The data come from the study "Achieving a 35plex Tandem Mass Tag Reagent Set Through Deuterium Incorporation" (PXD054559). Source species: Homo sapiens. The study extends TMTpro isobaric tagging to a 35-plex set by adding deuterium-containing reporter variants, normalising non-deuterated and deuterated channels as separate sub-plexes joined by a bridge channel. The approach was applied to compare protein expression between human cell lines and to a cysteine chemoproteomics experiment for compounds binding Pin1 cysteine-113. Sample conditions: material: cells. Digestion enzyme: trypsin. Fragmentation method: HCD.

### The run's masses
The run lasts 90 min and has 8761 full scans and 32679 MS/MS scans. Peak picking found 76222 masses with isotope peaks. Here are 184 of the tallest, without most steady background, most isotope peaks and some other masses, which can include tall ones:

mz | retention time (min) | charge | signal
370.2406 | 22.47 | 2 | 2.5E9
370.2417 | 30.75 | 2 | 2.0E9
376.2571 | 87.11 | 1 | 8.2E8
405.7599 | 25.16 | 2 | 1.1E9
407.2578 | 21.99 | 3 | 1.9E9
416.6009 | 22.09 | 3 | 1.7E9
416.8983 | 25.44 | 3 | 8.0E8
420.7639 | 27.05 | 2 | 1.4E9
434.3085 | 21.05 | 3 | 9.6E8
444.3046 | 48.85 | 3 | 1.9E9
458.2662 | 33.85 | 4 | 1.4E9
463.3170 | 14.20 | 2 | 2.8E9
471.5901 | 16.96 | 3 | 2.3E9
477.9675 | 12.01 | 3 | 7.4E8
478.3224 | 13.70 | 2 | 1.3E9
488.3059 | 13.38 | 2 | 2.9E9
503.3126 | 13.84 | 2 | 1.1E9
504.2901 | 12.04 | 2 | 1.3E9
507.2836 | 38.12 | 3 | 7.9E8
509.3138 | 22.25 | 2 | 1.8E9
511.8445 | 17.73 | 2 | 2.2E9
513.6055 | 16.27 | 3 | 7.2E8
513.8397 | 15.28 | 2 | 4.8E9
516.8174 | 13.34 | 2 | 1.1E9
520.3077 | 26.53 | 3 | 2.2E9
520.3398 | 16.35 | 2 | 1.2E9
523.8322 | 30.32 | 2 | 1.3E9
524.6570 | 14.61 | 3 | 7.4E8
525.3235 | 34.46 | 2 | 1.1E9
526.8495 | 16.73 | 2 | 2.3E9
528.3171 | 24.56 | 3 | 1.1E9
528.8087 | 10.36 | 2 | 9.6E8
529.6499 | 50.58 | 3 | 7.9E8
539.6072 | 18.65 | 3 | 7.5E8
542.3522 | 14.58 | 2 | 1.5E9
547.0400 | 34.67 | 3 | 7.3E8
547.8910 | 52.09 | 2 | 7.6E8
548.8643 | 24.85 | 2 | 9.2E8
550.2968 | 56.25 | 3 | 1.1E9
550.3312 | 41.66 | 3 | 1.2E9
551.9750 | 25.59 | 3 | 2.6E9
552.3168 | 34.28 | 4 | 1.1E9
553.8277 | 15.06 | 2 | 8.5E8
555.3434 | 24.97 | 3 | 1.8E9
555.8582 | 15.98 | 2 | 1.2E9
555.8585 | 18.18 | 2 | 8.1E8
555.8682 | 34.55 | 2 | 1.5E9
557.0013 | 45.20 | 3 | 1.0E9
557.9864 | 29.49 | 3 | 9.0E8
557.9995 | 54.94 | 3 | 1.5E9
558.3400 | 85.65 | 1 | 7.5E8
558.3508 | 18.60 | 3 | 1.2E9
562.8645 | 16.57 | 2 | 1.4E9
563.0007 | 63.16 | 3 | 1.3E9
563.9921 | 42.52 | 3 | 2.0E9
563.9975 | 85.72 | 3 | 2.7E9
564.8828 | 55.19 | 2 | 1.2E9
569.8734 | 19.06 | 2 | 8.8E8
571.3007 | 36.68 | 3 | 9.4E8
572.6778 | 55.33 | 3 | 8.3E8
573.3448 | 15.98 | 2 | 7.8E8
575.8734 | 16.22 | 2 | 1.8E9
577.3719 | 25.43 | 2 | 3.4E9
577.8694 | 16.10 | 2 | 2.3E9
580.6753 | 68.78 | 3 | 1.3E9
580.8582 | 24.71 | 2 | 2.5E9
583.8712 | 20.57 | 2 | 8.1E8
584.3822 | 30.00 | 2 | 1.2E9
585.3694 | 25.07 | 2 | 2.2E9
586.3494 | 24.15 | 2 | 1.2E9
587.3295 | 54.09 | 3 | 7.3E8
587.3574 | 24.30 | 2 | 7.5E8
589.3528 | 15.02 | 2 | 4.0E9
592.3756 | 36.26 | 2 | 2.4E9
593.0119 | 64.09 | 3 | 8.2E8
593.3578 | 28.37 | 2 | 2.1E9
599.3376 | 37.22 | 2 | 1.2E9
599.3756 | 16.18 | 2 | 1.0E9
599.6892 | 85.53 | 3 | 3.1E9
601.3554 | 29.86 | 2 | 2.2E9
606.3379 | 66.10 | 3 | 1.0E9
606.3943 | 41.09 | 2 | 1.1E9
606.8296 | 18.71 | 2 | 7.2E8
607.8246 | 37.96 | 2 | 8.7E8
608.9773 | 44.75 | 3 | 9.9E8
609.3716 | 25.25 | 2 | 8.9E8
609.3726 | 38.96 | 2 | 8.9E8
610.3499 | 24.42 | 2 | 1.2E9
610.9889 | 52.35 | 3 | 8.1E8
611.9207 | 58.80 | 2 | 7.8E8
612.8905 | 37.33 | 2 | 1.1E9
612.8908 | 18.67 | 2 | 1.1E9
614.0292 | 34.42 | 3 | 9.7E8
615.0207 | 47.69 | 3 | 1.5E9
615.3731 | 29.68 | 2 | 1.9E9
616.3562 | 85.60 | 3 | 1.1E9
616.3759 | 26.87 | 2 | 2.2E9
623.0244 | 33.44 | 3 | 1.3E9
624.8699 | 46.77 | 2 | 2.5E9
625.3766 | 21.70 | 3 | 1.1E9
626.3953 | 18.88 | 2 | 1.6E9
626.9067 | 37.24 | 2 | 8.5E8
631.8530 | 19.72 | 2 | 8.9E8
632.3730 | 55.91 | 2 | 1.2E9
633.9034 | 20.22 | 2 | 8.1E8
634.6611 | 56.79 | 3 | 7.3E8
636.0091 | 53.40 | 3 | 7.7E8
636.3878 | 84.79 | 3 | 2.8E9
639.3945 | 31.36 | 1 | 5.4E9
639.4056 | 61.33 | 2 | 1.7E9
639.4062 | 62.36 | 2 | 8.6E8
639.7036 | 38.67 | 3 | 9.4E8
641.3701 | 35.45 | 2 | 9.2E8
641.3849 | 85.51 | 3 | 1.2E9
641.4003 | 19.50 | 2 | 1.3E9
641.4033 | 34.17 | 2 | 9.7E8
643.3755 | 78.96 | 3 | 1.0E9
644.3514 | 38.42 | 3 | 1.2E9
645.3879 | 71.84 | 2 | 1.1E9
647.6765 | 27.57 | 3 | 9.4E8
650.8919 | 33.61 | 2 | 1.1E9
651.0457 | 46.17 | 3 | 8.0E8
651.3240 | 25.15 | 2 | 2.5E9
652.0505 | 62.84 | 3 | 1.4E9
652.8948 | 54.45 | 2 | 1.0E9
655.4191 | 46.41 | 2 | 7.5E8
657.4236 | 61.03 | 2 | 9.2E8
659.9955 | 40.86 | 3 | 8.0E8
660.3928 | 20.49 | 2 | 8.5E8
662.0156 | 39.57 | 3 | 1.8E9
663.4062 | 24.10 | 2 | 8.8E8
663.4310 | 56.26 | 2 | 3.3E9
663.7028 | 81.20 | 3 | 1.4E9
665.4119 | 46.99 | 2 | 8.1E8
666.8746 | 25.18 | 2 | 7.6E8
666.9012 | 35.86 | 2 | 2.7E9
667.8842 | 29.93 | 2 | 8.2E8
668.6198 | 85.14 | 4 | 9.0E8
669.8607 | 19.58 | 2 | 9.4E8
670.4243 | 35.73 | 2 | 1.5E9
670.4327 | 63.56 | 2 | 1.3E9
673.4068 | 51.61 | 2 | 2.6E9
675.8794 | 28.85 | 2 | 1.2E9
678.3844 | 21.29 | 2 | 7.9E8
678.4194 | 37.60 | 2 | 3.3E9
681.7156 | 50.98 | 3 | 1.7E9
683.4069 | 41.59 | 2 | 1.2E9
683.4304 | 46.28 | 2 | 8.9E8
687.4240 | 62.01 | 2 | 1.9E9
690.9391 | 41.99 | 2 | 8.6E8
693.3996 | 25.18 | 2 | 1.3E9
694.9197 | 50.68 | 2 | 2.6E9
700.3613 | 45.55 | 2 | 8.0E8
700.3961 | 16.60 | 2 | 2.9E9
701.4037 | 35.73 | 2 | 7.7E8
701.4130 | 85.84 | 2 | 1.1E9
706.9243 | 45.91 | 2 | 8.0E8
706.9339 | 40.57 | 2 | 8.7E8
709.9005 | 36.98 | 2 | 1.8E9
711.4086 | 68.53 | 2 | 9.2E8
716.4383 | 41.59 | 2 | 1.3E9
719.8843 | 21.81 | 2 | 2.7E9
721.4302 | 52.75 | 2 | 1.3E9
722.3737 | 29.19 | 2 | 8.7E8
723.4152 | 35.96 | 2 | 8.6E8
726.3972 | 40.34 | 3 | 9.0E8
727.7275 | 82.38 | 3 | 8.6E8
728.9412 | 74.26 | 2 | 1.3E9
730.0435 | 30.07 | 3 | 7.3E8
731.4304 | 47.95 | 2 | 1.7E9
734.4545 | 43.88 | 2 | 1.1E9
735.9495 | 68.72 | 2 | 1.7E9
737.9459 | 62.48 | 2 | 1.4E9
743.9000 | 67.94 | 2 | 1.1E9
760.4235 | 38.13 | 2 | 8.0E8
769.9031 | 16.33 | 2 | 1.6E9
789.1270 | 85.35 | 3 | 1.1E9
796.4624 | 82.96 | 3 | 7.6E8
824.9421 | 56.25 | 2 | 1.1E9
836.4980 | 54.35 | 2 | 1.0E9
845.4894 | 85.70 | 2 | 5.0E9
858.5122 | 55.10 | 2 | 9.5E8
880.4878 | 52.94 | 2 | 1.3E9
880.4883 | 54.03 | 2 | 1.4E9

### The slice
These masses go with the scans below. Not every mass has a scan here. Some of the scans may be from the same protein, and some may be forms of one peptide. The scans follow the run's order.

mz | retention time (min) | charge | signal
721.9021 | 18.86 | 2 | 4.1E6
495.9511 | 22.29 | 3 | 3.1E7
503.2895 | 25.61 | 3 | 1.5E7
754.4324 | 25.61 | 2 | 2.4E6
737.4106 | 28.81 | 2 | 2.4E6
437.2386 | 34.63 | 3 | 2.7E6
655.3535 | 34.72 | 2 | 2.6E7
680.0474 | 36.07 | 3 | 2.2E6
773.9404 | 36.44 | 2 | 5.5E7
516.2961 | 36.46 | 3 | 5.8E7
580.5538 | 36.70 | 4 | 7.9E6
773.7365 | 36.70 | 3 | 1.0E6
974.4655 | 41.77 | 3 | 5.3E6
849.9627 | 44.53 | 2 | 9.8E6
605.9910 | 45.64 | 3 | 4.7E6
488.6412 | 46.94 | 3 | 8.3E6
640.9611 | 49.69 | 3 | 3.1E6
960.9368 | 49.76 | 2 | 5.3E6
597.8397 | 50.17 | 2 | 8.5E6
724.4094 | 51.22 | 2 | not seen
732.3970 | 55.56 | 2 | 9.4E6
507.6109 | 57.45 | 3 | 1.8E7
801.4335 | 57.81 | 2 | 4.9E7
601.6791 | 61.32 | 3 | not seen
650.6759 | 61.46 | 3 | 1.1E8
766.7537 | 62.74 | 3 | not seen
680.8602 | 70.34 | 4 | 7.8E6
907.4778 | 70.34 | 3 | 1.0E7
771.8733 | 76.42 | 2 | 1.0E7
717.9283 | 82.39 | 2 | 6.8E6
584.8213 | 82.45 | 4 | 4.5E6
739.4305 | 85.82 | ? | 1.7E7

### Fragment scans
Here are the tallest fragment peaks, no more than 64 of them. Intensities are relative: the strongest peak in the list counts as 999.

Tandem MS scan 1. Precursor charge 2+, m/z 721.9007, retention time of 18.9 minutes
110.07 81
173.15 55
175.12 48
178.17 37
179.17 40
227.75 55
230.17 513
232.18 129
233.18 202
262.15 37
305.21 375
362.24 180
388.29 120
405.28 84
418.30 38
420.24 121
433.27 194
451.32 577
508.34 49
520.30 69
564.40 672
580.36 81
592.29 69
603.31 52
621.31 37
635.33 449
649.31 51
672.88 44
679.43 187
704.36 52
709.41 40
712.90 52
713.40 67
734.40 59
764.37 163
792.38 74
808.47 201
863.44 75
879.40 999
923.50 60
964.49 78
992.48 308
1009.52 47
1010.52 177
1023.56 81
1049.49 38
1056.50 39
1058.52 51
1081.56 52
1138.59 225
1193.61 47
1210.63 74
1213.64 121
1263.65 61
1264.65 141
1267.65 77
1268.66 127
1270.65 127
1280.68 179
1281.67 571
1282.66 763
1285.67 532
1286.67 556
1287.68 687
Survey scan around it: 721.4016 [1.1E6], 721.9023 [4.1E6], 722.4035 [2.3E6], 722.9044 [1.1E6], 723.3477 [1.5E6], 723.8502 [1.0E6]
Shortlist:
  [TMTpro]-GASDEDIK[TMTpro] (0.70)
  [TMTpro]-GASDEDLK[TMTpro] (0.30)
These differ only by I and L, which have the same mass.
Peak annotations (top candidate): 305.21 -> tag ion, 362.24 -> b1, 405.28 -> a2, 433.27 -> b2, 451.32 -> y1, 520.30 -> b3, 564.40 -> y2, 635.33 -> b4, 679.43 -> y3, 712.90 -> p-H2O 2+, 713.40 -> p-H2O 2+ isotope, 764.37 -> b5, 808.47 -> y4, 879.40 -> b6, 923.50 -> y5, 964.49 -> a7, 992.48 -> b7, 1081.56 -> y7

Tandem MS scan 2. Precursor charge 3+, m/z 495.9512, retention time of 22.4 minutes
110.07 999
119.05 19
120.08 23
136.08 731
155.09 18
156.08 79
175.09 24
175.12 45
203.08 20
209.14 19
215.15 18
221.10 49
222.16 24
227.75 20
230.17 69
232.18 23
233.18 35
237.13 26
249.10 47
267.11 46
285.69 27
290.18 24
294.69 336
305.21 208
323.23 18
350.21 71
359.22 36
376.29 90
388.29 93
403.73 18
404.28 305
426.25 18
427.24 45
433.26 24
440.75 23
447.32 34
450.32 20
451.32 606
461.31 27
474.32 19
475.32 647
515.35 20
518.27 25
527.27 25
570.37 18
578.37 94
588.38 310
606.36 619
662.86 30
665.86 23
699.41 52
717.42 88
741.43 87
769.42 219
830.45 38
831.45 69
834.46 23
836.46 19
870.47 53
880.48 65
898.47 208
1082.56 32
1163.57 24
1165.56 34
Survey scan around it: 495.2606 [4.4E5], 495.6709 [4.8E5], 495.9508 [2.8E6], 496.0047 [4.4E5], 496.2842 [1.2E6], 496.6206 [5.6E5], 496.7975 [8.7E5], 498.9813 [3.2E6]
Shortlist:
  [TMTpro]-VAMYEHK[TMTpro] (0.99)
Peak annotations: 110.07 -> imm H, 136.08 -> imm Y, 203.08 -> int(AM), 249.10 -> int(EH-H2O), 267.11 -> int(EH), 294.69 -> y2 2+, 305.21 -> tag ion, 350.21 -> y3-H2O 2+, 359.22 -> y3 2+, 376.29 -> a1, 404.28 -> b1, 440.75 -> y4 2+, 447.32 -> a2, 451.32 -> y1, 475.32 -> b2, 518.27 -> b6 2+, 578.37 -> a3, 588.38 -> y2, 606.36 -> b3, 699.41 -> y3-H2O, 717.42 -> y3, 741.43 -> a4, 769.42 -> b4, 870.47 -> a5, 880.48 -> y4, 898.47 -> b5, 1082.56 -> y6

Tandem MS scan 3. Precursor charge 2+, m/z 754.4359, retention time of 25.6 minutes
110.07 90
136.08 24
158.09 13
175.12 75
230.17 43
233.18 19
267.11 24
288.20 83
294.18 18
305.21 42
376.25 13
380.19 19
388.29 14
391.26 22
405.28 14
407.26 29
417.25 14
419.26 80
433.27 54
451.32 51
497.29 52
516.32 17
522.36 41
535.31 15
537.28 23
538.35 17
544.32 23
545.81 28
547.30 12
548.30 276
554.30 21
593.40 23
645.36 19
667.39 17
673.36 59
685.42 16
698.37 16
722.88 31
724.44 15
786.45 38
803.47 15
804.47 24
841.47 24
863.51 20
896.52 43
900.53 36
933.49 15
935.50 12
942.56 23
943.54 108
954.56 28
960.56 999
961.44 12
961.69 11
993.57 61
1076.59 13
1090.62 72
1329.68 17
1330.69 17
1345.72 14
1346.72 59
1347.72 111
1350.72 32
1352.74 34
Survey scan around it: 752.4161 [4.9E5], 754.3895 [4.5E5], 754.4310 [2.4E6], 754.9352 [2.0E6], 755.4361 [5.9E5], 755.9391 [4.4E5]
Shortlist:
  [TMTpro]-QDPPVIHELR (0.90)
Peak annotations: 110.07 -> imm H, 158.09 -> y1-NH3, 175.12 -> y1, 267.11 -> int(HE), 288.20 -> y2, 294.18 -> int(PPV), 305.21 -> tag ion, 380.19 -> int(IHE), 405.28 -> a1, 407.26 -> int(PPVI), 417.25 -> y3, 433.27 -> b1, 537.28 -> y4-NH3, 544.32 -> int(PPVIH), 548.30 -> b2, 554.30 -> y4, 667.39 -> y5, 673.36 -> int(PPVIHE), 841.47 -> b5, 863.51 -> y7, 942.56 -> y8-H2O, 943.54 -> y8-NH3, 954.56 -> b6, 960.56 -> y8

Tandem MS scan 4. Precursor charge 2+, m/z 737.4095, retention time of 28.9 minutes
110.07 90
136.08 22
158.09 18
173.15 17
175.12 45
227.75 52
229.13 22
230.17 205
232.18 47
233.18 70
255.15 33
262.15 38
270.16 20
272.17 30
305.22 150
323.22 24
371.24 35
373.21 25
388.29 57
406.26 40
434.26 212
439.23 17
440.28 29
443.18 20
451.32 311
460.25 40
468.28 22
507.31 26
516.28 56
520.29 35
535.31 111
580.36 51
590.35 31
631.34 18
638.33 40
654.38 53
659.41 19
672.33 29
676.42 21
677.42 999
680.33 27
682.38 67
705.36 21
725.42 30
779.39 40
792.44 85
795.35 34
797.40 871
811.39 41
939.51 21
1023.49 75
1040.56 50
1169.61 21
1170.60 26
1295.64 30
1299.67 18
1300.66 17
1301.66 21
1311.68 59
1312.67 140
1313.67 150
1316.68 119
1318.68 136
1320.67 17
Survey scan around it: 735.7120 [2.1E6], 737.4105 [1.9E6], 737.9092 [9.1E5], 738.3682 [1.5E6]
Shortlist:
  [TMTpro]-ETFDPEK[TMTpro] (0.99)
Peak annotations: 305.22 -> tag ion, 406.26 -> a1, 434.26 -> b1, 451.32 -> y1, 507.31 -> a2, 535.31 -> b2, 580.36 -> y2, 654.38 -> a3, 659.41 -> y3-H2O, 677.42 -> y3, 682.38 -> b3, 779.39 -> b4-H2O, 792.44 -> y4, 797.40 -> b4, 939.51 -> y5, 1040.56 -> y6

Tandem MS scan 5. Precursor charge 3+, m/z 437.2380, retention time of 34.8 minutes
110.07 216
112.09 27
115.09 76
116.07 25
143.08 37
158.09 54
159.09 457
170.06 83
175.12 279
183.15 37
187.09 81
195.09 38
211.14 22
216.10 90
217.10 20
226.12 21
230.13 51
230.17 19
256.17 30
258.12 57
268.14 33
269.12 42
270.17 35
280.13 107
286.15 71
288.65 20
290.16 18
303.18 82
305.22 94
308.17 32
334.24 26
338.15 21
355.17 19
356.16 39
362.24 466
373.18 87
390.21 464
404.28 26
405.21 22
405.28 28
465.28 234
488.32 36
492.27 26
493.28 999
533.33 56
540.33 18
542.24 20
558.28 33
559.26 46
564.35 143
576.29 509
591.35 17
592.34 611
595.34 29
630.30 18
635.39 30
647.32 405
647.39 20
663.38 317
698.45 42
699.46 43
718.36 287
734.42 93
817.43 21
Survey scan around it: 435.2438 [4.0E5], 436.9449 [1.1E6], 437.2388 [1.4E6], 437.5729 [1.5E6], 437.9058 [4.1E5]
Shortlist:
  [TMTpro]-GMVAAWSQR (0.99)
Peak annotations: 112.09 -> imm R-NH3, 115.09 -> int(AA-CO), 143.08 -> int(AA), 158.09 -> y1-NH3, 159.09 -> imm W, 175.12 -> y1, 216.10 -> int(SQ), 230.13 -> int(AW-CO), 258.12 -> int(AW), 280.13 -> y4-NH3 2+, 286.15 -> y2-NH3, 288.65 -> y4 2+, 303.18 -> y2, 305.22 -> tag ion, 334.24 -> a1, 362.24 -> b1, 373.18 -> y3-NH3, 390.21 -> y3, 465.28 -> a2, 493.28 -> b2, 558.28 -> y4-H2O, 559.26 -> y4-NH3, 564.35 -> a3, 576.29 -> y4, 592.34 -> b3, 630.30 -> y5-NH3, 635.39 -> a4, 647.32 -> y5, 663.38 -> b4, 718.36 -> y6, 734.42 -> b5, 817.43 -> y7

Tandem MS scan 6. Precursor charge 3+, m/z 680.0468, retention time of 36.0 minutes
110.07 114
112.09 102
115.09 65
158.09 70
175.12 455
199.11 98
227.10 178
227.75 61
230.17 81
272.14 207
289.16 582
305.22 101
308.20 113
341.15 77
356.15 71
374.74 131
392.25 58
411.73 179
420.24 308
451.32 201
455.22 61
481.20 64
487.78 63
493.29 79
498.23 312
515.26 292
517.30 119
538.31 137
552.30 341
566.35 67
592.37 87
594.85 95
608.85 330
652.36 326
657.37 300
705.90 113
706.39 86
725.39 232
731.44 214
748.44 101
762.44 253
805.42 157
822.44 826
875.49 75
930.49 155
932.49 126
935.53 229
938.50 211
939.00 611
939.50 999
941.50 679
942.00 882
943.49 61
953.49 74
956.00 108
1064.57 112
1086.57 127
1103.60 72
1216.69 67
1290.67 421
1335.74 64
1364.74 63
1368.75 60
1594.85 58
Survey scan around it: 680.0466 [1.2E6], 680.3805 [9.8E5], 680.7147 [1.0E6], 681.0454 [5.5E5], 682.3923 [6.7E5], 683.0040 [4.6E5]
Shortlist:
  [TMTpro]-STVRPEEIPPIPENR (0.99)
Peak annotations: 112.09 -> imm R-NH3, 158.09 -> y1-NH3, 175.12 -> y1, 199.11 -> int(PE-CO), 227.10 -> int(PE), 272.14 -> y2-NH3, 289.16 -> y2, 305.22 -> tag ion, 308.20 -> int(IPP), 341.15 -> int(PEN), 356.15 -> int(PEE), 374.74 -> b4 2+, 392.25 -> b1, 411.73 -> y7 2+, 487.78 -> b6 2+, 493.29 -> b2, 498.23 -> y4-NH3, 515.26 -> y4, 552.30 -> b7 2+, 592.37 -> b3, 608.85 -> b8 2+, 657.37 -> b9 2+, 705.90 -> b10 2+, 725.39 -> y6, 731.44 -> b4-NH3, 762.44 -> b11 2+, 805.42 -> y7-NH3, 822.44 -> y7, 875.49 -> b13 2+, 935.53 -> y8, 1064.57 -> y9, 1086.57 -> b7-NH3, 1103.60 -> b7, 1216.69 -> b8, 1290.67 -> y11

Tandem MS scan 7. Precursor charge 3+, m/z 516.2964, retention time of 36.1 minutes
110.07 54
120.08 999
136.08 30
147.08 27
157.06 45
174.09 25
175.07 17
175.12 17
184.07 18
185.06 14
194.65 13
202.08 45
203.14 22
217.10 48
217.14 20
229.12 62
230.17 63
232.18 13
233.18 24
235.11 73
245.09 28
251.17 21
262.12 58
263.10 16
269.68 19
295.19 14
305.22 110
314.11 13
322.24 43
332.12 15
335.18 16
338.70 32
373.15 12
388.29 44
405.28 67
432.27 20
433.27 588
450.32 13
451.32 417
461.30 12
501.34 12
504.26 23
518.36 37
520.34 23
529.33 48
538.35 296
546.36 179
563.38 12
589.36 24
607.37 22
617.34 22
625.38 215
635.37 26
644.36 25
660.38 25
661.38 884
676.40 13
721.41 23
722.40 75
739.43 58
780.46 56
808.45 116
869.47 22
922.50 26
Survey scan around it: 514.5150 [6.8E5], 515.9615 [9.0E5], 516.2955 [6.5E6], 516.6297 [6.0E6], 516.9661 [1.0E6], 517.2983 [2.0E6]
Shortlist:
  [TMTpro]-QLDFNSSK[TMTpro] (0.99)
Peak annotations: 120.08 -> imm F, 147.08 -> int(SS-CO), 157.06 -> int(SS-H2O), 174.09 -> int(NS-CO), 175.07 -> int(SS), 184.07 -> int(NS-H2O), 202.08 -> int(NS), 229.12 -> int(LD), 235.11 -> int(DF-CO), 262.12 -> int(FN), 263.10 -> int(DF), 269.68 -> y2 2+, 305.22 -> tag ion, 405.28 -> a1, 433.27 -> b1, 451.32 -> y1, 518.36 -> a2, 520.34 -> y2-H2O, 529.33 -> b2-NH3, 538.35 -> y2, 546.36 -> b2, 607.37 -> y3-H2O, 625.38 -> y3, 644.36 -> b3-NH3, 661.38 -> b3, 721.41 -> y4-H2O, 722.40 -> y4-NH3, 739.43 -> y4, 780.46 -> a4, 808.45 -> b4, 869.47 -> y5-NH3, 922.50 -> b5

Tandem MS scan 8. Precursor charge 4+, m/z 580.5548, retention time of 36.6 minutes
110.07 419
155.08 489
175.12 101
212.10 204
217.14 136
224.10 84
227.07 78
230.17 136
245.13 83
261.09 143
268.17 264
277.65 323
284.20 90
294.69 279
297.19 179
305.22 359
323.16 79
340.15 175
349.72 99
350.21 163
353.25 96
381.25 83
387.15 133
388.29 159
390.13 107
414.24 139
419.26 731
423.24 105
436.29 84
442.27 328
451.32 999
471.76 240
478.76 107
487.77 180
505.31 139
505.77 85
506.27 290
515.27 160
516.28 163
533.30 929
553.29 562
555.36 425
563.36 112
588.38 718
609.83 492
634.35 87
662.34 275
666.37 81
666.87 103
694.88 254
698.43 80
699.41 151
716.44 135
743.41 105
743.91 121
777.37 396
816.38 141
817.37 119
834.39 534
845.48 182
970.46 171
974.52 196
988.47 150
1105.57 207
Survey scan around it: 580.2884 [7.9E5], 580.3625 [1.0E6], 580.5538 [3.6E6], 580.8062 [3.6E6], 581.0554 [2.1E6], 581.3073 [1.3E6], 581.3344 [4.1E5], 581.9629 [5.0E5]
Shortlist:
  [TMTpro]-NNEDGPGLIMEEQHK[TMTpro] (0.99)
Peak annotations: 110.07 -> imm H, 155.08 -> int(GP), 212.10 -> int(GPG), 217.14 -> int(IM-CO), 245.13 -> int(IM), 261.09 -> int(ME), 268.17 -> int(PGL), 284.20 -> int(GLI), 294.69 -> y2 2+, 305.22 -> tag ion, 350.21 -> y3-NH3 2+, 381.25 -> int(PGLI), 387.15 -> int(EEQ), 390.13 -> int(MEE), 414.24 -> y4-H2O 2+, 419.26 -> b1, 423.24 -> y4 2+, 451.32 -> y1, 478.76 -> y5-H2O 2+, 487.77 -> y5 2+, 505.31 -> a2, 516.28 -> b2-NH3, 533.30 -> b2, 553.29 -> y6 2+, 588.38 -> y2, 609.83 -> y7 2+, 634.35 -> a3, 662.34 -> b3, 666.37 -> y8 2+, 666.87 -> y8 2+ isotope, 694.88 -> y9 2+, 698.43 -> y3-H2O, 699.41 -> y3-NH3, 716.44 -> y3, 743.41 -> y10 2+, 743.91 -> y10 2+ isotope, 777.37 -> b4, 816.38 -> b5-H2O, 817.37 -> b5-NH3, 834.39 -> b5, 845.48 -> y4, 970.46 -> b7-H2O, 974.52 -> y5, 988.47 -> b7, 1105.57 -> y6

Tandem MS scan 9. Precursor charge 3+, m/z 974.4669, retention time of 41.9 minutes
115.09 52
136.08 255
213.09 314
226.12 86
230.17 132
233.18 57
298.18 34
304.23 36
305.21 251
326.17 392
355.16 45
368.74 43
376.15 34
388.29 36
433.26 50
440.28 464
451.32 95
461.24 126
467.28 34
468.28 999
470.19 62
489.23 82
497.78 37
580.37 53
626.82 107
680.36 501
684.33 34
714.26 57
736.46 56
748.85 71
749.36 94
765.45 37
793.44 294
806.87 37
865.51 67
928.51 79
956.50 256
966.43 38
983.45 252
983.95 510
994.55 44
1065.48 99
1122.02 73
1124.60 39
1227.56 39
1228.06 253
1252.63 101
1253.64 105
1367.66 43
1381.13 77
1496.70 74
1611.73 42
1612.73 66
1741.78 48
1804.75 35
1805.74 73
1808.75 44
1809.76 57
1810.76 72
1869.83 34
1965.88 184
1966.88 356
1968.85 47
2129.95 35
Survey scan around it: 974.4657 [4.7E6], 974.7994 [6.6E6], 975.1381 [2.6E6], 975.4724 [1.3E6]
Shortlist:
  [TMTpro]-YPDLYPQEDEDEEEEREK[TMTpro] (0.99)
Peak annotations: 136.08 -> imm Y, 213.09 -> int(PD), 226.12 -> int(PQ), 305.21 -> tag ion, 326.17 -> int(PDL), 355.16 -> int(PQE), 368.74 -> y3 2+, 433.26 -> y4 2+, 440.28 -> a1, 451.32 -> y1, 468.28 -> b1, 470.19 -> int(PQED), 489.23 -> int(PDLY), 497.78 -> y5 2+, 580.37 -> y2, 626.82 -> y7 2+, 680.36 -> b3, 684.33 -> y8 2+, 714.26 -> int(PQEDED), 736.46 -> y3, 748.85 -> y9 2+, 749.36 -> y9 2+ isotope, 765.45 -> a4, 793.44 -> b4, 865.51 -> y4, 928.51 -> a5, 956.50 -> b5, 983.45 -> y13 2+, 983.95 -> y13 2+ isotope, 994.55 -> y5, 1227.56 -> y17 2+, 1252.63 -> y7, 1253.64 -> y7 isotope, 1367.66 -> y8, 1496.70 -> y9, 1611.73 -> y10, 1612.73 -> y10 isotope, 1965.88 -> y13, 1966.88 -> y13 isotope

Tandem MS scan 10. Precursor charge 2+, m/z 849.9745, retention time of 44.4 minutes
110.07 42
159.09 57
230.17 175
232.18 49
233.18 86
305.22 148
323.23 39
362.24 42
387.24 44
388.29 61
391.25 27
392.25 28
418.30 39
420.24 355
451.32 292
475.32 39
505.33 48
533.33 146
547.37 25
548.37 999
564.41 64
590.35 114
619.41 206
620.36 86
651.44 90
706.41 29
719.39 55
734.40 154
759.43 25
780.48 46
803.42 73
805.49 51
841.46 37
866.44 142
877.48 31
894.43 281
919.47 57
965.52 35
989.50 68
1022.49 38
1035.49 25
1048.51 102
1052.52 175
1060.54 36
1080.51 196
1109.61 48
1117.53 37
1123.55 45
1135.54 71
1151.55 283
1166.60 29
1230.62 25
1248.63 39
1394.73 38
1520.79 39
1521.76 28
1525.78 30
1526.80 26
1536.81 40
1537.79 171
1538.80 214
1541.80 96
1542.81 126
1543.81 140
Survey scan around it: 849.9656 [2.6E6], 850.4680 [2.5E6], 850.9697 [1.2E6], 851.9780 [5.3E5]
Shortlist:
  [TMTpro]-GLDEEAESLK[TMTpro] (0.99)
Peak annotations: 305.22 -> tag ion, 362.24 -> b1, 451.32 -> y1, 475.32 -> b2, 564.41 -> y2, 590.35 -> b3, 651.44 -> y3, 719.39 -> b4, 780.48 -> y4, 841.46 -> p-NH3 2+, 919.47 -> b6, 1048.51 -> b7, 1109.61 -> y7, 1117.53 -> b8-H2O, 1135.54 -> b8, 1230.62 -> b9-H2O, 1248.63 -> b9

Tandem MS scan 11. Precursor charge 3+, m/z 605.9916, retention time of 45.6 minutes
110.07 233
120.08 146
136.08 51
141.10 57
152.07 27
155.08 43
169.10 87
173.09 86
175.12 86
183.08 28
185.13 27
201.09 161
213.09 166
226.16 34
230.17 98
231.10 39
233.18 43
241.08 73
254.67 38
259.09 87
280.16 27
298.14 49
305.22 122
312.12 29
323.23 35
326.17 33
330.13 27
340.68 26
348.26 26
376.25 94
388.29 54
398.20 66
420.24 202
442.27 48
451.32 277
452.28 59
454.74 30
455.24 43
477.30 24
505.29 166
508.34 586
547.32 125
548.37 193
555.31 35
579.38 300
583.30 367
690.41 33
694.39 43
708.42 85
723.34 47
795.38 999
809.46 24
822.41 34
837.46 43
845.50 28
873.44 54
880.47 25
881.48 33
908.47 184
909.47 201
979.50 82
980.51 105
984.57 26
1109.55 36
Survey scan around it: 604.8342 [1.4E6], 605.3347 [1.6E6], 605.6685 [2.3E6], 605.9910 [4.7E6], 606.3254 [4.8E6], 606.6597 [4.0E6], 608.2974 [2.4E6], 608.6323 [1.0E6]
Shortlist:
  [TMTpro]-DYPDLAEEAGK[TMTpro] (0.99)
Peak annotations: 136.08 -> imm Y, 173.09 -> int(AE-CO), 183.08 -> int(AE-H2O), 185.13 -> int(LA), 201.09 -> int(AE), 213.09 -> int(PD), 226.16 -> y1 2+, 231.10 -> int(EE-CO), 241.08 -> int(EE-H2O), 254.67 -> y2 2+, 259.09 -> int(EE), 305.22 -> tag ion, 312.12 -> int(AEE-H2O), 326.17 -> int(PDL), 330.13 -> int(AEE), 420.24 -> b1, 451.32 -> y1, 508.34 -> y2, 555.31 -> a2, 579.38 -> y3, 583.30 -> b2, 690.41 -> y4-H2O, 708.42 -> y4, 795.38 -> b4, 837.46 -> y5, 880.47 -> a5, 908.47 -> b5, 909.47 -> b5 isotope, 979.50 -> b6

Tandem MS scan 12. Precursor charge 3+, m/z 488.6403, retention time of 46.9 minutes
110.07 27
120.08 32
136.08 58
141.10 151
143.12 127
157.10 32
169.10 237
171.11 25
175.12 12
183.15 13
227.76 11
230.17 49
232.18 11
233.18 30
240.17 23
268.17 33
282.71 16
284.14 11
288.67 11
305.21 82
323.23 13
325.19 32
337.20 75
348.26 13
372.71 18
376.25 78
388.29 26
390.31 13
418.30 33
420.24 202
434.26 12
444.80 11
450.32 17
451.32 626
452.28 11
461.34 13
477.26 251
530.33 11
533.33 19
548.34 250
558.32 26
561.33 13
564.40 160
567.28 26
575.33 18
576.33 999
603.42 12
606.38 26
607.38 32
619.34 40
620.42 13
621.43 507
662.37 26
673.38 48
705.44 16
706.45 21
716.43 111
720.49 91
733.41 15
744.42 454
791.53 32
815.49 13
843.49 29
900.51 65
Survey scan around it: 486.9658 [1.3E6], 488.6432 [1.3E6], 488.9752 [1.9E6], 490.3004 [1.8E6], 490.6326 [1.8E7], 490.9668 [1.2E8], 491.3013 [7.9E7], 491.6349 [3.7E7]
Shortlist:
  [TMTpro]-N[Deamidated]GVPAVGLK[TMTpro] (0.99)
Peak annotations: 141.10 -> int(PA-CO), 143.12 -> int(AV-CO), 157.10 -> int(GV), 169.10 -> int(PA), 171.11 -> int(AV), 268.17 -> int(VPA), 282.71 -> y2 2+, 305.21 -> tag ion, 325.19 -> int(GVPA), 420.24 -> b1, 444.80 -> y6 2+, 451.32 -> y1, 477.26 -> b2, 548.34 -> a3, 558.32 -> b3-H2O, 564.40 -> y2, 576.33 -> b3, 603.42 -> y3-H2O, 621.43 -> y3, 673.38 -> b4, 716.43 -> a5, 720.49 -> y4, 744.42 -> b5, 791.53 -> y5, 815.49 -> a6, 843.49 -> b6, 900.51 -> b7

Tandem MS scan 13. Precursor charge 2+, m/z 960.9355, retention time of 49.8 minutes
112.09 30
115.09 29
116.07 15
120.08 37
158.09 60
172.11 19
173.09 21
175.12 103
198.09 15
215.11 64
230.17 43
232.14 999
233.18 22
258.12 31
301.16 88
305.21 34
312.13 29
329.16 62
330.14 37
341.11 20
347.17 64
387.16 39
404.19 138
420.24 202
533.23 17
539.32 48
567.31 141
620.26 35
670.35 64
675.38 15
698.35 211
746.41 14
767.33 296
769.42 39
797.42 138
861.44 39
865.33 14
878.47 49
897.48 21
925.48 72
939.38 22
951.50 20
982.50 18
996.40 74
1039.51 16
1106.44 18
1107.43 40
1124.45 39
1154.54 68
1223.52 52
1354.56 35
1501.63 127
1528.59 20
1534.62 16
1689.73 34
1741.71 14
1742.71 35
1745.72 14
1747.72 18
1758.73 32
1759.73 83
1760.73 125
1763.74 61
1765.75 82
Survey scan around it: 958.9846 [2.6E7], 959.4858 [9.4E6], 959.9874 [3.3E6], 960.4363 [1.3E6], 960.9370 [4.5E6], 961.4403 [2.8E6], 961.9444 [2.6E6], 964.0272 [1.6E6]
Shortlist:
  [TMTpro]-DFMVQGGDFSEGN[Deamidated]GR (0.99)
Peak annotations: 112.09 -> imm R-NH3, 120.08 -> imm F, 158.09 -> y1-NH3, 175.12 -> y1, 215.11 -> y2-NH3, 232.14 -> y2, 305.21 -> tag ion, 329.16 -> y3-H2O, 330.14 -> y3-NH3, 347.17 -> y3, 387.16 -> y4-NH3, 404.19 -> y4, 420.24 -> b1, 533.23 -> y5, 539.32 -> a2, 567.31 -> b2, 620.26 -> y6, 670.35 -> a3, 698.35 -> b3, 767.33 -> y7, 769.42 -> a4, 797.42 -> b4, 865.33 -> y8-NH3, 897.48 -> a5, 925.48 -> b5, 939.38 -> y9, 982.50 -> b6, 996.40 -> y10, 1039.51 -> b7, 1106.44 -> y11-H2O, 1107.43 -> y11-NH3, 1124.45 -> y11, 1154.54 -> b8, 1223.52 -> y12, 1354.56 -> y13, 1501.63 -> y14, 1689.73 -> b13

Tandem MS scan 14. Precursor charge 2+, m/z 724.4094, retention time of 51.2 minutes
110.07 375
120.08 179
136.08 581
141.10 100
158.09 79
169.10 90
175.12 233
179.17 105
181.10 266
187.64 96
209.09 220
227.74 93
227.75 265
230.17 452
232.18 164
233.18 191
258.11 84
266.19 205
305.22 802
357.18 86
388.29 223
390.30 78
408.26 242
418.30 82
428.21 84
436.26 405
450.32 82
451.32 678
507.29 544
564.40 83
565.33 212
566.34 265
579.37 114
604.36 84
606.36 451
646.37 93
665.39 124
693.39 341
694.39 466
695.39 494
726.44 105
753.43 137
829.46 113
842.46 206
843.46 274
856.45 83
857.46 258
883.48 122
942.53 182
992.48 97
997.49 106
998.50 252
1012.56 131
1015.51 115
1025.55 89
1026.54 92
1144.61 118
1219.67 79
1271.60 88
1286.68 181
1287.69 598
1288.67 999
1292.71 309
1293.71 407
Shortlist:
  [TMTpro]-MAVFEDK[TMTpro] (0.99)
Peak annotations: 120.08 -> imm F, 305.22 -> tag ion, 408.26 -> a1, 436.26 -> b1, 451.32 -> y1, 507.29 -> b2, 566.34 -> y2, 606.36 -> b3, 695.39 -> y3, 753.43 -> b4, 842.46 -> y4, 997.49 -> b6, 1012.56 -> y6

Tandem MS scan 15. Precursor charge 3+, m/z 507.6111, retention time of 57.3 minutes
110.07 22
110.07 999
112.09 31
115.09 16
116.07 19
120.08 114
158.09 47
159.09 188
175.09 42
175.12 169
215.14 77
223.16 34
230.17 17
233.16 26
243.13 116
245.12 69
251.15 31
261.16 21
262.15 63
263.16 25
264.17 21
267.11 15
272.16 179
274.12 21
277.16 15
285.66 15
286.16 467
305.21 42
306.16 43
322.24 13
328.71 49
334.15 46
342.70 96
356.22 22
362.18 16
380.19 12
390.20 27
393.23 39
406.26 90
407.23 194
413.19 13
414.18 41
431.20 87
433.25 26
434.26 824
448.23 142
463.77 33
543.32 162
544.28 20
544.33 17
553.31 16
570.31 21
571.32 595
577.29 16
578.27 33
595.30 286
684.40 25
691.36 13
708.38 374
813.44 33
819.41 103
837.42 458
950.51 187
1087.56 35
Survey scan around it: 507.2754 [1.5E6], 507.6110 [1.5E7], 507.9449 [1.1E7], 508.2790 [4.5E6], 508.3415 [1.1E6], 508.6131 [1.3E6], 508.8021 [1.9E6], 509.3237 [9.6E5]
Shortlist:
  [TMTpro]-EHLELFWSR (0.99)
Peak annotations: 110.07 -> imm H, 112.09 -> imm R-NH3, 120.08 -> imm F, 158.09 -> y1-NH3, 159.09 -> imm W, 175.12 -> y1, 215.14 -> int(LE-CO), 223.16 -> int(HL-CO), 233.16 -> int(LF-CO), 243.13 -> int(LE), 245.12 -> y2-NH3, 251.15 -> int(HL), 261.16 -> int(LF), 262.15 -> y2, 274.12 -> int(WS), 277.16 -> b2-H2O 2+, 286.16 -> b2 2+, 305.21 -> tag ion, 306.16 -> int(FW-CO), 334.15 -> int(FW), 342.70 -> b3 2+, 356.22 -> int(LEL), 362.18 -> int(HLE-H2O), 380.19 -> int(HLE), 390.20 -> int(ELF), 406.26 -> a1, 407.23 -> b4 2+, 431.20 -> y3-NH3, 434.26 -> b1, 448.23 -> y3, 463.77 -> b5 2+, 543.32 -> a2, 553.31 -> b2-H2O, 571.32 -> b2, 577.29 -> y4-H2O, 578.27 -> y4-NH3, 595.30 -> y4, 684.40 -> b3, 691.36 -> y5-NH3, 708.38 -> y5, 813.44 -> b4, 819.41 -> y6-H2O, 837.42 -> y6, 950.51 -> y7, 1087.56 -> y8

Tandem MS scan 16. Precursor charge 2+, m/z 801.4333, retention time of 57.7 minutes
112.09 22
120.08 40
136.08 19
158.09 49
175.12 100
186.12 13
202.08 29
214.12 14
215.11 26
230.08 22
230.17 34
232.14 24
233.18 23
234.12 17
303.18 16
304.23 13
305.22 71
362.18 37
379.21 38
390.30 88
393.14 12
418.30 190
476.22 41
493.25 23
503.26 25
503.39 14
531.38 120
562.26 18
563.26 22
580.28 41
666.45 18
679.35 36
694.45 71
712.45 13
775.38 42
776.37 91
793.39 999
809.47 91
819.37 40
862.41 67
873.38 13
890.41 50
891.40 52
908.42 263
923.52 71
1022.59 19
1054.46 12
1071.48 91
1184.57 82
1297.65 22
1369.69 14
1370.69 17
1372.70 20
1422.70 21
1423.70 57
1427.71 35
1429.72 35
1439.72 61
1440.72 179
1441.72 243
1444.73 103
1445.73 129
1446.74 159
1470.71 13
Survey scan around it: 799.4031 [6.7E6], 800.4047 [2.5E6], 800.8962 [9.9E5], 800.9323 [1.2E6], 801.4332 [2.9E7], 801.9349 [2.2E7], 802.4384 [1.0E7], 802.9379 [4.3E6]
Shortlist:
  [TMTpro]-LLYN[Deamidated]NVSNFGR (0.99)
Peak annotations: 112.09 -> imm R-NH3, 120.08 -> imm F, 136.08 -> imm Y, 158.09 -> y1-NH3, 175.12 -> y1, 186.12 -> int(NV-CO), 202.08 -> int(SN), 214.12 -> int(NV), 215.11 -> y2-NH3, 230.08 -> int(N[Deamidated]N), 232.14 -> y2, 305.22 -> tag ion, 362.18 -> y3-NH3, 379.21 -> y3, 390.30 -> a1, 393.14 -> int(YN[Deamidated]N), 418.30 -> b1, 476.22 -> y4-NH3, 493.25 -> y4, 503.39 -> a2, 531.38 -> b2, 563.26 -> y5-NH3, 580.28 -> y5, 666.45 -> a3, 679.35 -> y6, 694.45 -> b3, 775.38 -> y7-H2O, 776.37 -> y7-NH3, 793.39 -> y7, 809.47 -> b4, 890.41 -> y8-H2O, 891.40 -> y8-NH3, 908.42 -> y8, 923.52 -> b5, 1022.59 -> b6, 1054.46 -> y9-NH3, 1071.48 -> y9, 1184.57 -> y10

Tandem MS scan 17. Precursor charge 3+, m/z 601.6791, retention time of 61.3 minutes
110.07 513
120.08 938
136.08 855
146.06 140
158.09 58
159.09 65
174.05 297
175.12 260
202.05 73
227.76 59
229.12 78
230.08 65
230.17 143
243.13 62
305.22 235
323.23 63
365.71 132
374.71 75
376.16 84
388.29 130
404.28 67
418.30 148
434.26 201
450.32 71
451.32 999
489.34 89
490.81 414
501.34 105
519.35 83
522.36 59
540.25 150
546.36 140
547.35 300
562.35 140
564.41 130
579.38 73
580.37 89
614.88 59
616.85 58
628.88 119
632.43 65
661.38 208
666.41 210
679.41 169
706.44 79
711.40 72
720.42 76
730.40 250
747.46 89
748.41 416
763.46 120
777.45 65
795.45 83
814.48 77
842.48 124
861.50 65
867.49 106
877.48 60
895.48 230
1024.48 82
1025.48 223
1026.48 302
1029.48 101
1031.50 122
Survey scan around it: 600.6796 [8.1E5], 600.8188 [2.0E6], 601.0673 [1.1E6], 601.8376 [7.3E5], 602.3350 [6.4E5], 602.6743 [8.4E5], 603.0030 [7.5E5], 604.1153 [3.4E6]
Shortlist:
  [TMTpro]-ELNSFLESQK[TMTpro] (0.99)
Peak annotations: 120.08 -> imm F, 305.22 -> tag ion, 434.26 -> b1, 451.32 -> y1, 519.35 -> a2, 547.35 -> b2, 562.35 -> y2-NH3, 579.38 -> y2, 661.38 -> b3, 666.41 -> y3, 720.42 -> a4, 730.40 -> b4-H2O, 748.41 -> b4, 777.45 -> y4-H2O, 795.45 -> y4, 867.49 -> a5, 877.48 -> b5-H2O, 895.48 -> b5

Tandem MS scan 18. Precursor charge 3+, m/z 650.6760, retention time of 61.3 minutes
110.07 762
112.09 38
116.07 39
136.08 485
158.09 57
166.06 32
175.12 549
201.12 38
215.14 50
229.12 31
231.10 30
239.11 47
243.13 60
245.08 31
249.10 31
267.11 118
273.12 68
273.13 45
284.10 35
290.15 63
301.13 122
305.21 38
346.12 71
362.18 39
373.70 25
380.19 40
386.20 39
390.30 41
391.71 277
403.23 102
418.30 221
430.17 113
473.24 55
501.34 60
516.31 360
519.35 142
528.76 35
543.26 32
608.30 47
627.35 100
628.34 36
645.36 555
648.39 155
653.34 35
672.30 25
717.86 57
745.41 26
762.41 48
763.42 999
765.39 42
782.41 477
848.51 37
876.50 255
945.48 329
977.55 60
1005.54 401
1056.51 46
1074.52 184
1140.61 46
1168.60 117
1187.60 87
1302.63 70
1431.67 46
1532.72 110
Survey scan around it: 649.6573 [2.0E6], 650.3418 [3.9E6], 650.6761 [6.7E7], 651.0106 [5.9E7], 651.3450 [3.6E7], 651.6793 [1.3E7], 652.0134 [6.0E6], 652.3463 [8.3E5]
Shortlist:
  [TMTpro]-LTEDLEYHELLDR (0.99)
Peak annotations: 110.07 -> imm H, 112.09 -> imm R-NH3, 136.08 -> imm Y, 158.09 -> y1-NH3, 175.12 -> y1, 201.12 -> int(DL-CO), 215.14 -> int(LE-CO), 229.12 -> int(DL), 231.10 -> int(TE), 239.11 -> int(HE-CO), 243.13 -> int(LE), 245.08 -> int(ED), 249.10 -> int(HE-H2O), 267.11 -> int(HE), 273.12 -> y2-NH3, 273.13 -> int(YH-CO), 290.15 -> y2, 301.13 -> int(YH), 305.21 -> tag ion, 346.12 -> int(TED), 362.18 -> int(HEL-H2O), 380.19 -> int(HEL), 386.20 -> y3-NH3, 390.30 -> a1, 391.71 -> y6 2+, 403.23 -> y3, 418.30 -> b1, 430.17 -> int(EYH), 473.24 -> y7 2+, 501.34 -> b2-H2O, 516.31 -> y4, 519.35 -> b2, 528.76 -> y8-H2O 2+, 543.26 -> int(LEYH), 627.35 -> y5-H2O, 645.36 -> y5, 648.39 -> b3, 653.34 -> b8 2+, 717.86 -> b9 2+, 745.41 -> b4-H2O, 763.42 -> b4, 765.39 -> y6-NH3, 782.41 -> y6, 848.51 -> a5, 876.50 -> b5, 945.48 -> y7, 977.55 -> a6, 1005.54 -> b6, 1056.51 -> y8-H2O, 1074.52 -> y8, 1140.61 -> a7, 1168.60 -> b7, 1187.60 -> y9, 1302.63 -> y10, 1431.67 -> y11, 1532.72 -> y12

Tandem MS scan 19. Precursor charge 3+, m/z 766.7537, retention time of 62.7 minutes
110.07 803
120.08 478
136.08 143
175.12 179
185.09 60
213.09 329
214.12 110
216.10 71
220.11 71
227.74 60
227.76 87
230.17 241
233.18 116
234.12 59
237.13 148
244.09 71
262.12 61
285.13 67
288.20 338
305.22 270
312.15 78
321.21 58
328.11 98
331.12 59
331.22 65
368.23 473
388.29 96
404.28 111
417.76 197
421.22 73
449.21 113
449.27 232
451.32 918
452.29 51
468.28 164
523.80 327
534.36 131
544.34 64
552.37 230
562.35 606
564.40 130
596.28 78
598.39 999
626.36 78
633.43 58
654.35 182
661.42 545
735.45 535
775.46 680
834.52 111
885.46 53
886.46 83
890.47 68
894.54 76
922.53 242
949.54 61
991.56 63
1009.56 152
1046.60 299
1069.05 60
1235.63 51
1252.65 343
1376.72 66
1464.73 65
Shortlist:
  [TMTpro]-GSIVNFSQDPDVHFK[TMTpro] (0.99)
Peak annotations: 110.07 -> imm H, 120.08 -> imm F, 185.09 -> int(DP-CO), 213.09 -> int(DP), 214.12 -> int(VN), 216.10 -> int(SQ), 234.12 -> int(NF-CO), 237.13 -> int(VH), 244.09 -> int(QD), 262.12 -> int(NF), 285.13 -> int(HF), 305.22 -> tag ion, 312.15 -> int(PDV), 328.11 -> int(DPD), 331.12 -> int(SQD), 368.23 -> y3 2+, 417.76 -> y4 2+, 449.21 -> int(PDVH), 449.27 -> b2, 451.32 -> y1, 523.80 -> y6 2+, 534.36 -> a3, 544.34 -> b3-H2O, 562.35 -> b3, 596.28 -> int(PDVHF), 598.39 -> y2, 633.43 -> a4, 661.42 -> b4, 735.45 -> y3, 775.46 -> b5, 834.52 -> y4, 894.54 -> a6, 922.53 -> b6, 949.54 -> y5, 991.56 -> b7-H2O, 1009.56 -> b7, 1046.60 -> y6, 1235.63 -> b9-NH3, 1252.65 -> b9, 1376.72 -> y9, 1464.73 -> b11

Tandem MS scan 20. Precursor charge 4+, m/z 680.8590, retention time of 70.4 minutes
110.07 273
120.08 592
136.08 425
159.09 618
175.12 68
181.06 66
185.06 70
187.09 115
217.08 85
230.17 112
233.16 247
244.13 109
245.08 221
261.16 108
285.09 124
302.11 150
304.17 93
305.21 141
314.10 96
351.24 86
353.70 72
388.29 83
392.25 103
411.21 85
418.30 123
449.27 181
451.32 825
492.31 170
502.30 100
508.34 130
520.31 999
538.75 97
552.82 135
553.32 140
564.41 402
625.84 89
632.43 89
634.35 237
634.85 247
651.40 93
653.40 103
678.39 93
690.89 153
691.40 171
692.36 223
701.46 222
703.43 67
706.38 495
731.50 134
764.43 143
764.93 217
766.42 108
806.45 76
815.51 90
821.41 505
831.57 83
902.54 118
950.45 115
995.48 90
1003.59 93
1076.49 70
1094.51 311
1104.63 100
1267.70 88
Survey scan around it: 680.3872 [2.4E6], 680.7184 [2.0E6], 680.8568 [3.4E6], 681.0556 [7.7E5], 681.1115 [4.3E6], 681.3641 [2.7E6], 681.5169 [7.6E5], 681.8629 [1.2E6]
Shortlist:
  [TMTpro]-SGAWDESGVFIYTTSNHIK[TMTpro] (0.99)
Peak annotations: 110.07 -> imm H, 120.08 -> imm F, 136.08 -> imm Y, 159.09 -> imm W, 217.08 -> int(ES), 233.16 -> int(FI-CO), 244.13 -> int(SGV), 245.08 -> int(DE), 261.16 -> int(FI), 302.11 -> int(WD), 304.17 -> int(GVF), 305.21 -> tag ion, 351.24 -> y3 2+, 392.25 -> b1, 449.27 -> b2, 451.32 -> y1, 492.31 -> a3, 502.30 -> y6 2+, 520.31 -> b3, 552.82 -> y7 2+, 553.32 -> y7 2+ isotope, 564.41 -> y2, 625.84 -> y8-NH3 2+, 634.35 -> y8 2+, 634.85 -> y8 2+ isotope, 678.39 -> a4, 690.89 -> y9 2+, 691.40 -> y9 2+ isotope, 701.46 -> y3, 706.38 -> b4, 764.43 -> y10 2+, 764.93 -> y10 2+ isotope, 815.51 -> y4, 821.41 -> b5, 902.54 -> y5, 950.45 -> b6, 1003.59 -> y6, 1076.49 -> b8-H2O, 1094.51 -> b8, 1104.63 -> y7, 1267.70 -> y8

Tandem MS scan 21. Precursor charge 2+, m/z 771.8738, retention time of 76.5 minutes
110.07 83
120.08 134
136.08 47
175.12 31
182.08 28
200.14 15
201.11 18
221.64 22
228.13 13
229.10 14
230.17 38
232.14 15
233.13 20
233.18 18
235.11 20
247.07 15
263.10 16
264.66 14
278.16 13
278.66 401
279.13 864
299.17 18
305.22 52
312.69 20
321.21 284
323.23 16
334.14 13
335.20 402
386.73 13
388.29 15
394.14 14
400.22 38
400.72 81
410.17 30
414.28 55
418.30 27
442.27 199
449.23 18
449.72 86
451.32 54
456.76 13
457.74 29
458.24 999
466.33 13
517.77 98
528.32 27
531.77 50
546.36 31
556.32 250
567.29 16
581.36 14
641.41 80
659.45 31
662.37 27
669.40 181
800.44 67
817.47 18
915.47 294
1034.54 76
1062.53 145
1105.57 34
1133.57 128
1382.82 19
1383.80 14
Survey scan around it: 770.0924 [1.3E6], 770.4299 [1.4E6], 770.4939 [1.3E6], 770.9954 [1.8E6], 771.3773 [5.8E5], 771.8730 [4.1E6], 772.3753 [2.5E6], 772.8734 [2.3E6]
Shortlist:
  [TMTpro]-HNIMDFAMPY (0.99)
Peak annotations: 110.07 -> imm H, 120.08 -> imm F, 136.08 -> imm Y, 182.08 -> y1, 200.14 -> int(NI-CO), 201.11 -> int(MP-CO), 228.13 -> int(NI), 229.10 -> int(MP), 235.11 -> int(DF-CO), 247.07 -> int(MD), 263.10 -> int(DF), 279.13 -> y2, 305.22 -> tag ion, 334.14 -> int(DFA), 394.14 -> int(MDF), 410.17 -> y3, 414.28 -> a1, 442.27 -> b1, 449.23 -> b5-H2O 2+, 449.72 -> b5-NH3 2+, 458.24 -> b5 2+, 528.32 -> a2, 531.77 -> b6 2+, 556.32 -> b2, 567.29 -> b7 2+, 641.41 -> a3, 669.40 -> b3, 800.44 -> b4, 915.47 -> b5, 1034.54 -> a6, 1062.53 -> b6, 1105.57 -> a7, 1133.57 -> b7

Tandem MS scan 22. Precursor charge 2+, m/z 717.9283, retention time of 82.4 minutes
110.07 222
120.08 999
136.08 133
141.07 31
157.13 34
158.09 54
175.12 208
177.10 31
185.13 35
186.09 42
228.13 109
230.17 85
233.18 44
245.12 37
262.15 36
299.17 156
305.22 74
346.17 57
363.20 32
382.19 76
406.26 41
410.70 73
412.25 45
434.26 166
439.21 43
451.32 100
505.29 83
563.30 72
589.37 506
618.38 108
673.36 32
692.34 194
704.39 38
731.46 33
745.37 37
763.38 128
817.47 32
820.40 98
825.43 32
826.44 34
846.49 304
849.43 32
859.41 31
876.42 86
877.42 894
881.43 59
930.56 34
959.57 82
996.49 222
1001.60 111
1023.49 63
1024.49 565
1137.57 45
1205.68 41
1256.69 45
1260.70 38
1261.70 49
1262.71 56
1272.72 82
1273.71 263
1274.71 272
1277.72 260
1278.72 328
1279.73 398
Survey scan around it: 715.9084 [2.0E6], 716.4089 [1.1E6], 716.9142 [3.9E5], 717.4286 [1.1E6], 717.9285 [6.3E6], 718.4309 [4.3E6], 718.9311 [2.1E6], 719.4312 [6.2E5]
Shortlist:
  [TMTpro]-EAILDIITSR (0.99)
Peak annotations: 158.09 -> y1-NH3, 175.12 -> y1, 245.12 -> y2-NH3, 262.15 -> y2, 305.22 -> tag ion, 346.17 -> y3-NH3, 363.20 -> y3, 406.26 -> a1, 434.26 -> b1, 505.29 -> b2, 589.37 -> y5, 618.38 -> b3, 704.39 -> y6, 731.46 -> b4, 817.47 -> y7, 846.49 -> b5, 930.56 -> y8, 959.57 -> b6, 1001.60 -> y9

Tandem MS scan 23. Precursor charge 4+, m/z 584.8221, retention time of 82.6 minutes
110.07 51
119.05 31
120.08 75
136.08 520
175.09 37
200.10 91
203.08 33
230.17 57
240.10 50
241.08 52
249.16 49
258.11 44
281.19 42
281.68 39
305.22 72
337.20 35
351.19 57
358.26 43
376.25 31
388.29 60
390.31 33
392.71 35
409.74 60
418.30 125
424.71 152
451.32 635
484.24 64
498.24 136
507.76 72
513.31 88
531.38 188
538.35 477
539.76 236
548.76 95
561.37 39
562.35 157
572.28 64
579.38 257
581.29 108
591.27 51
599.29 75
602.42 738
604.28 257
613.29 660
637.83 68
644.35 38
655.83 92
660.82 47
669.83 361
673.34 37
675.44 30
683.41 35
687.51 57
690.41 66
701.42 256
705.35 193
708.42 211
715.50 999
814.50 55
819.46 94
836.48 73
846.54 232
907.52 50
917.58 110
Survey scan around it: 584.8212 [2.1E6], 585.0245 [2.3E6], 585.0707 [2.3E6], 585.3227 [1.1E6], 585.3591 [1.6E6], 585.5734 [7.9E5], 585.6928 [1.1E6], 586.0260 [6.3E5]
Shortlist:
  [TMTpro]-AHMGM[Oxidation]FTELAILYSK[TMTpro] (0.98)
Peak annotations: 110.07 -> imm H, 120.08 -> imm F, 136.08 -> imm Y, 305.22 -> tag ion, 351.19 -> b4 2+, 376.25 -> b1, 424.71 -> b5 2+, 451.32 -> y1, 498.24 -> b6 2+, 513.31 -> b2, 538.35 -> y2, 539.76 -> b7-H2O 2+, 548.76 -> b7 2+, 604.28 -> b8-H2O 2+, 613.29 -> b8 2+, 644.35 -> b3, 660.82 -> b9-H2O 2+, 669.83 -> b9 2+, 683.41 -> y3-H2O, 701.42 -> y3, 705.35 -> b10 2+, 814.50 -> y4

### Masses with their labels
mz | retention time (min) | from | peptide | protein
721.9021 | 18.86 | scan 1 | [TMTpro]-GASDEDIK[TMTpro] (I or L uncertain) | DNAJB4 (or a close relative)
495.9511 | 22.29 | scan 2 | [TMTpro]-VAMYEHK[TMTpro] | GPI
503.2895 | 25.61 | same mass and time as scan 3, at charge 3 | [TMTpro]-QDPPVIHELR | DNAJB4
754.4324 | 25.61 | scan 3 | [TMTpro]-QDPPVIHELR | DNAJB4
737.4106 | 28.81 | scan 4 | [TMTpro]-ETFDPEK[TMTpro] | COPA
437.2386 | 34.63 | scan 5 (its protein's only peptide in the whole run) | [TMTpro]-GMVAAWSQR | NQO2 (rests on one peptide)
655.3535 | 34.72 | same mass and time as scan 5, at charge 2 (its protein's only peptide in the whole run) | [TMTpro]-GMVAAWSQR | NQO2 (rests on one peptide)
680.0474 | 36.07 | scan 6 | [TMTpro]-STVRPEEIPPIPENR | PPIG
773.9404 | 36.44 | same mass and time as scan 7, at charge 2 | [TMTpro]-QLDFNSSK[TMTpro] | COPA
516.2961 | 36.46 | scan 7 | [TMTpro]-QLDFNSSK[TMTpro] | COPA
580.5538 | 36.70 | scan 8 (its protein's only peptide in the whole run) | [TMTpro]-NNEDGPGLIMEEQHK[TMTpro] | METTL2B (or a close relative) (rests on one peptide)
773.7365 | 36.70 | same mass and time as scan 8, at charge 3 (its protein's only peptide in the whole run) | [TMTpro]-NNEDGPGLIMEEQHK[TMTpro] | METTL2B (or a close relative) (rests on one peptide)
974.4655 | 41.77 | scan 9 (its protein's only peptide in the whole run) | [TMTpro]-YPDLYPQEDEDEEEEREK[TMTpro] | CHCHD4 (rests on one peptide)
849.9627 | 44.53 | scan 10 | [TMTpro]-GLDEEAESLK[TMTpro] | COPA
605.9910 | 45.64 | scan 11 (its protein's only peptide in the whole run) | [TMTpro]-DYPDLAEEAGK[TMTpro] | SCP2 (rests on one peptide)
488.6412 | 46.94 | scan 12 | [TMTpro]-N[Deamidated]GVPAVGLK[TMTpro] | COPA
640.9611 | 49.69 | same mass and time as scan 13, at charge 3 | [TMTpro]-DFMVQGGDFSEGN[Deamidated]GR | PPIG
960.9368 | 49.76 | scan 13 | [TMTpro]-DFMVQGGDFSEGN[Deamidated]GR | PPIG
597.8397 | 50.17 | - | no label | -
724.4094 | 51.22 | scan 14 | [TMTpro]-MAVFEDK[TMTpro] | PSMB7
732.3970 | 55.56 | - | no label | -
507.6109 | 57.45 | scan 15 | [TMTpro]-EHLELFWSR | CLTC (or a close relative)
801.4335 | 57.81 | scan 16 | [TMTpro]-LLYN[Deamidated]NVSNFGR | CLTC
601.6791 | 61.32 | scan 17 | [TMTpro]-ELNSFLESQK[TMTpro] | TAOK1
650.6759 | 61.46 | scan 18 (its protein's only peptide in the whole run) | [TMTpro]-LTEDLEYHELLDR | OSBP (rests on one peptide)
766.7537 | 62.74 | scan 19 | [TMTpro]-GSIVNFSQDPDVHFK[TMTpro] | CLTC
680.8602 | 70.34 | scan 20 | [TMTpro]-SGAWDESGVFIYTTSNHIK[TMTpro] | COPA
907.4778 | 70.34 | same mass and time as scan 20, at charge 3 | [TMTpro]-SGAWDESGVFIYTTSNHIK[TMTpro] | COPA
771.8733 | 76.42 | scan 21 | [TMTpro]-HNIMDFAMPY | CLTC
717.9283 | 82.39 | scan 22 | [TMTpro]-EAILDIITSR | ANXA6
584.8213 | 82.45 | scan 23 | [TMTpro]-AHMGM[Oxidation]FTELAILYSK[TMTpro] | CLTC (or a close relative)
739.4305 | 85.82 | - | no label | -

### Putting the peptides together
- Scans 1 and 3: 2 peptides of DnaJ homolog subfamily B member 4 (DNAJB4, Q9UDY4). These scans cover residues 14-21 and 156-165 of its 337 residues. 1 of the peptides could also come from a close relative.
- Scans 4, 7, 10, 12 and 20: 5 peptides of Coatomer subunit alpha (COPA, P53621). These scans cover residues 343-350, 532-550, 766-782 and 994-1002 of its 1224 residues.
- Scans 6 and 13: 2 peptides of Peptidyl-prolyl cis-trans isomerase G (PPIG, Q13427). These scans cover residues 71-85 and 270-284 of its 754 residues.
- Scans 15, 16, 19, 21 and 23: 5 peptides of Clathrin heavy chain 1 (CLTC, Q00610). These scans cover residues 716-730, 1216-1226, 1312-1326, 1334-1342 and 1589-1598 of its 1675 residues. 2 of the peptides could also come from a close relative.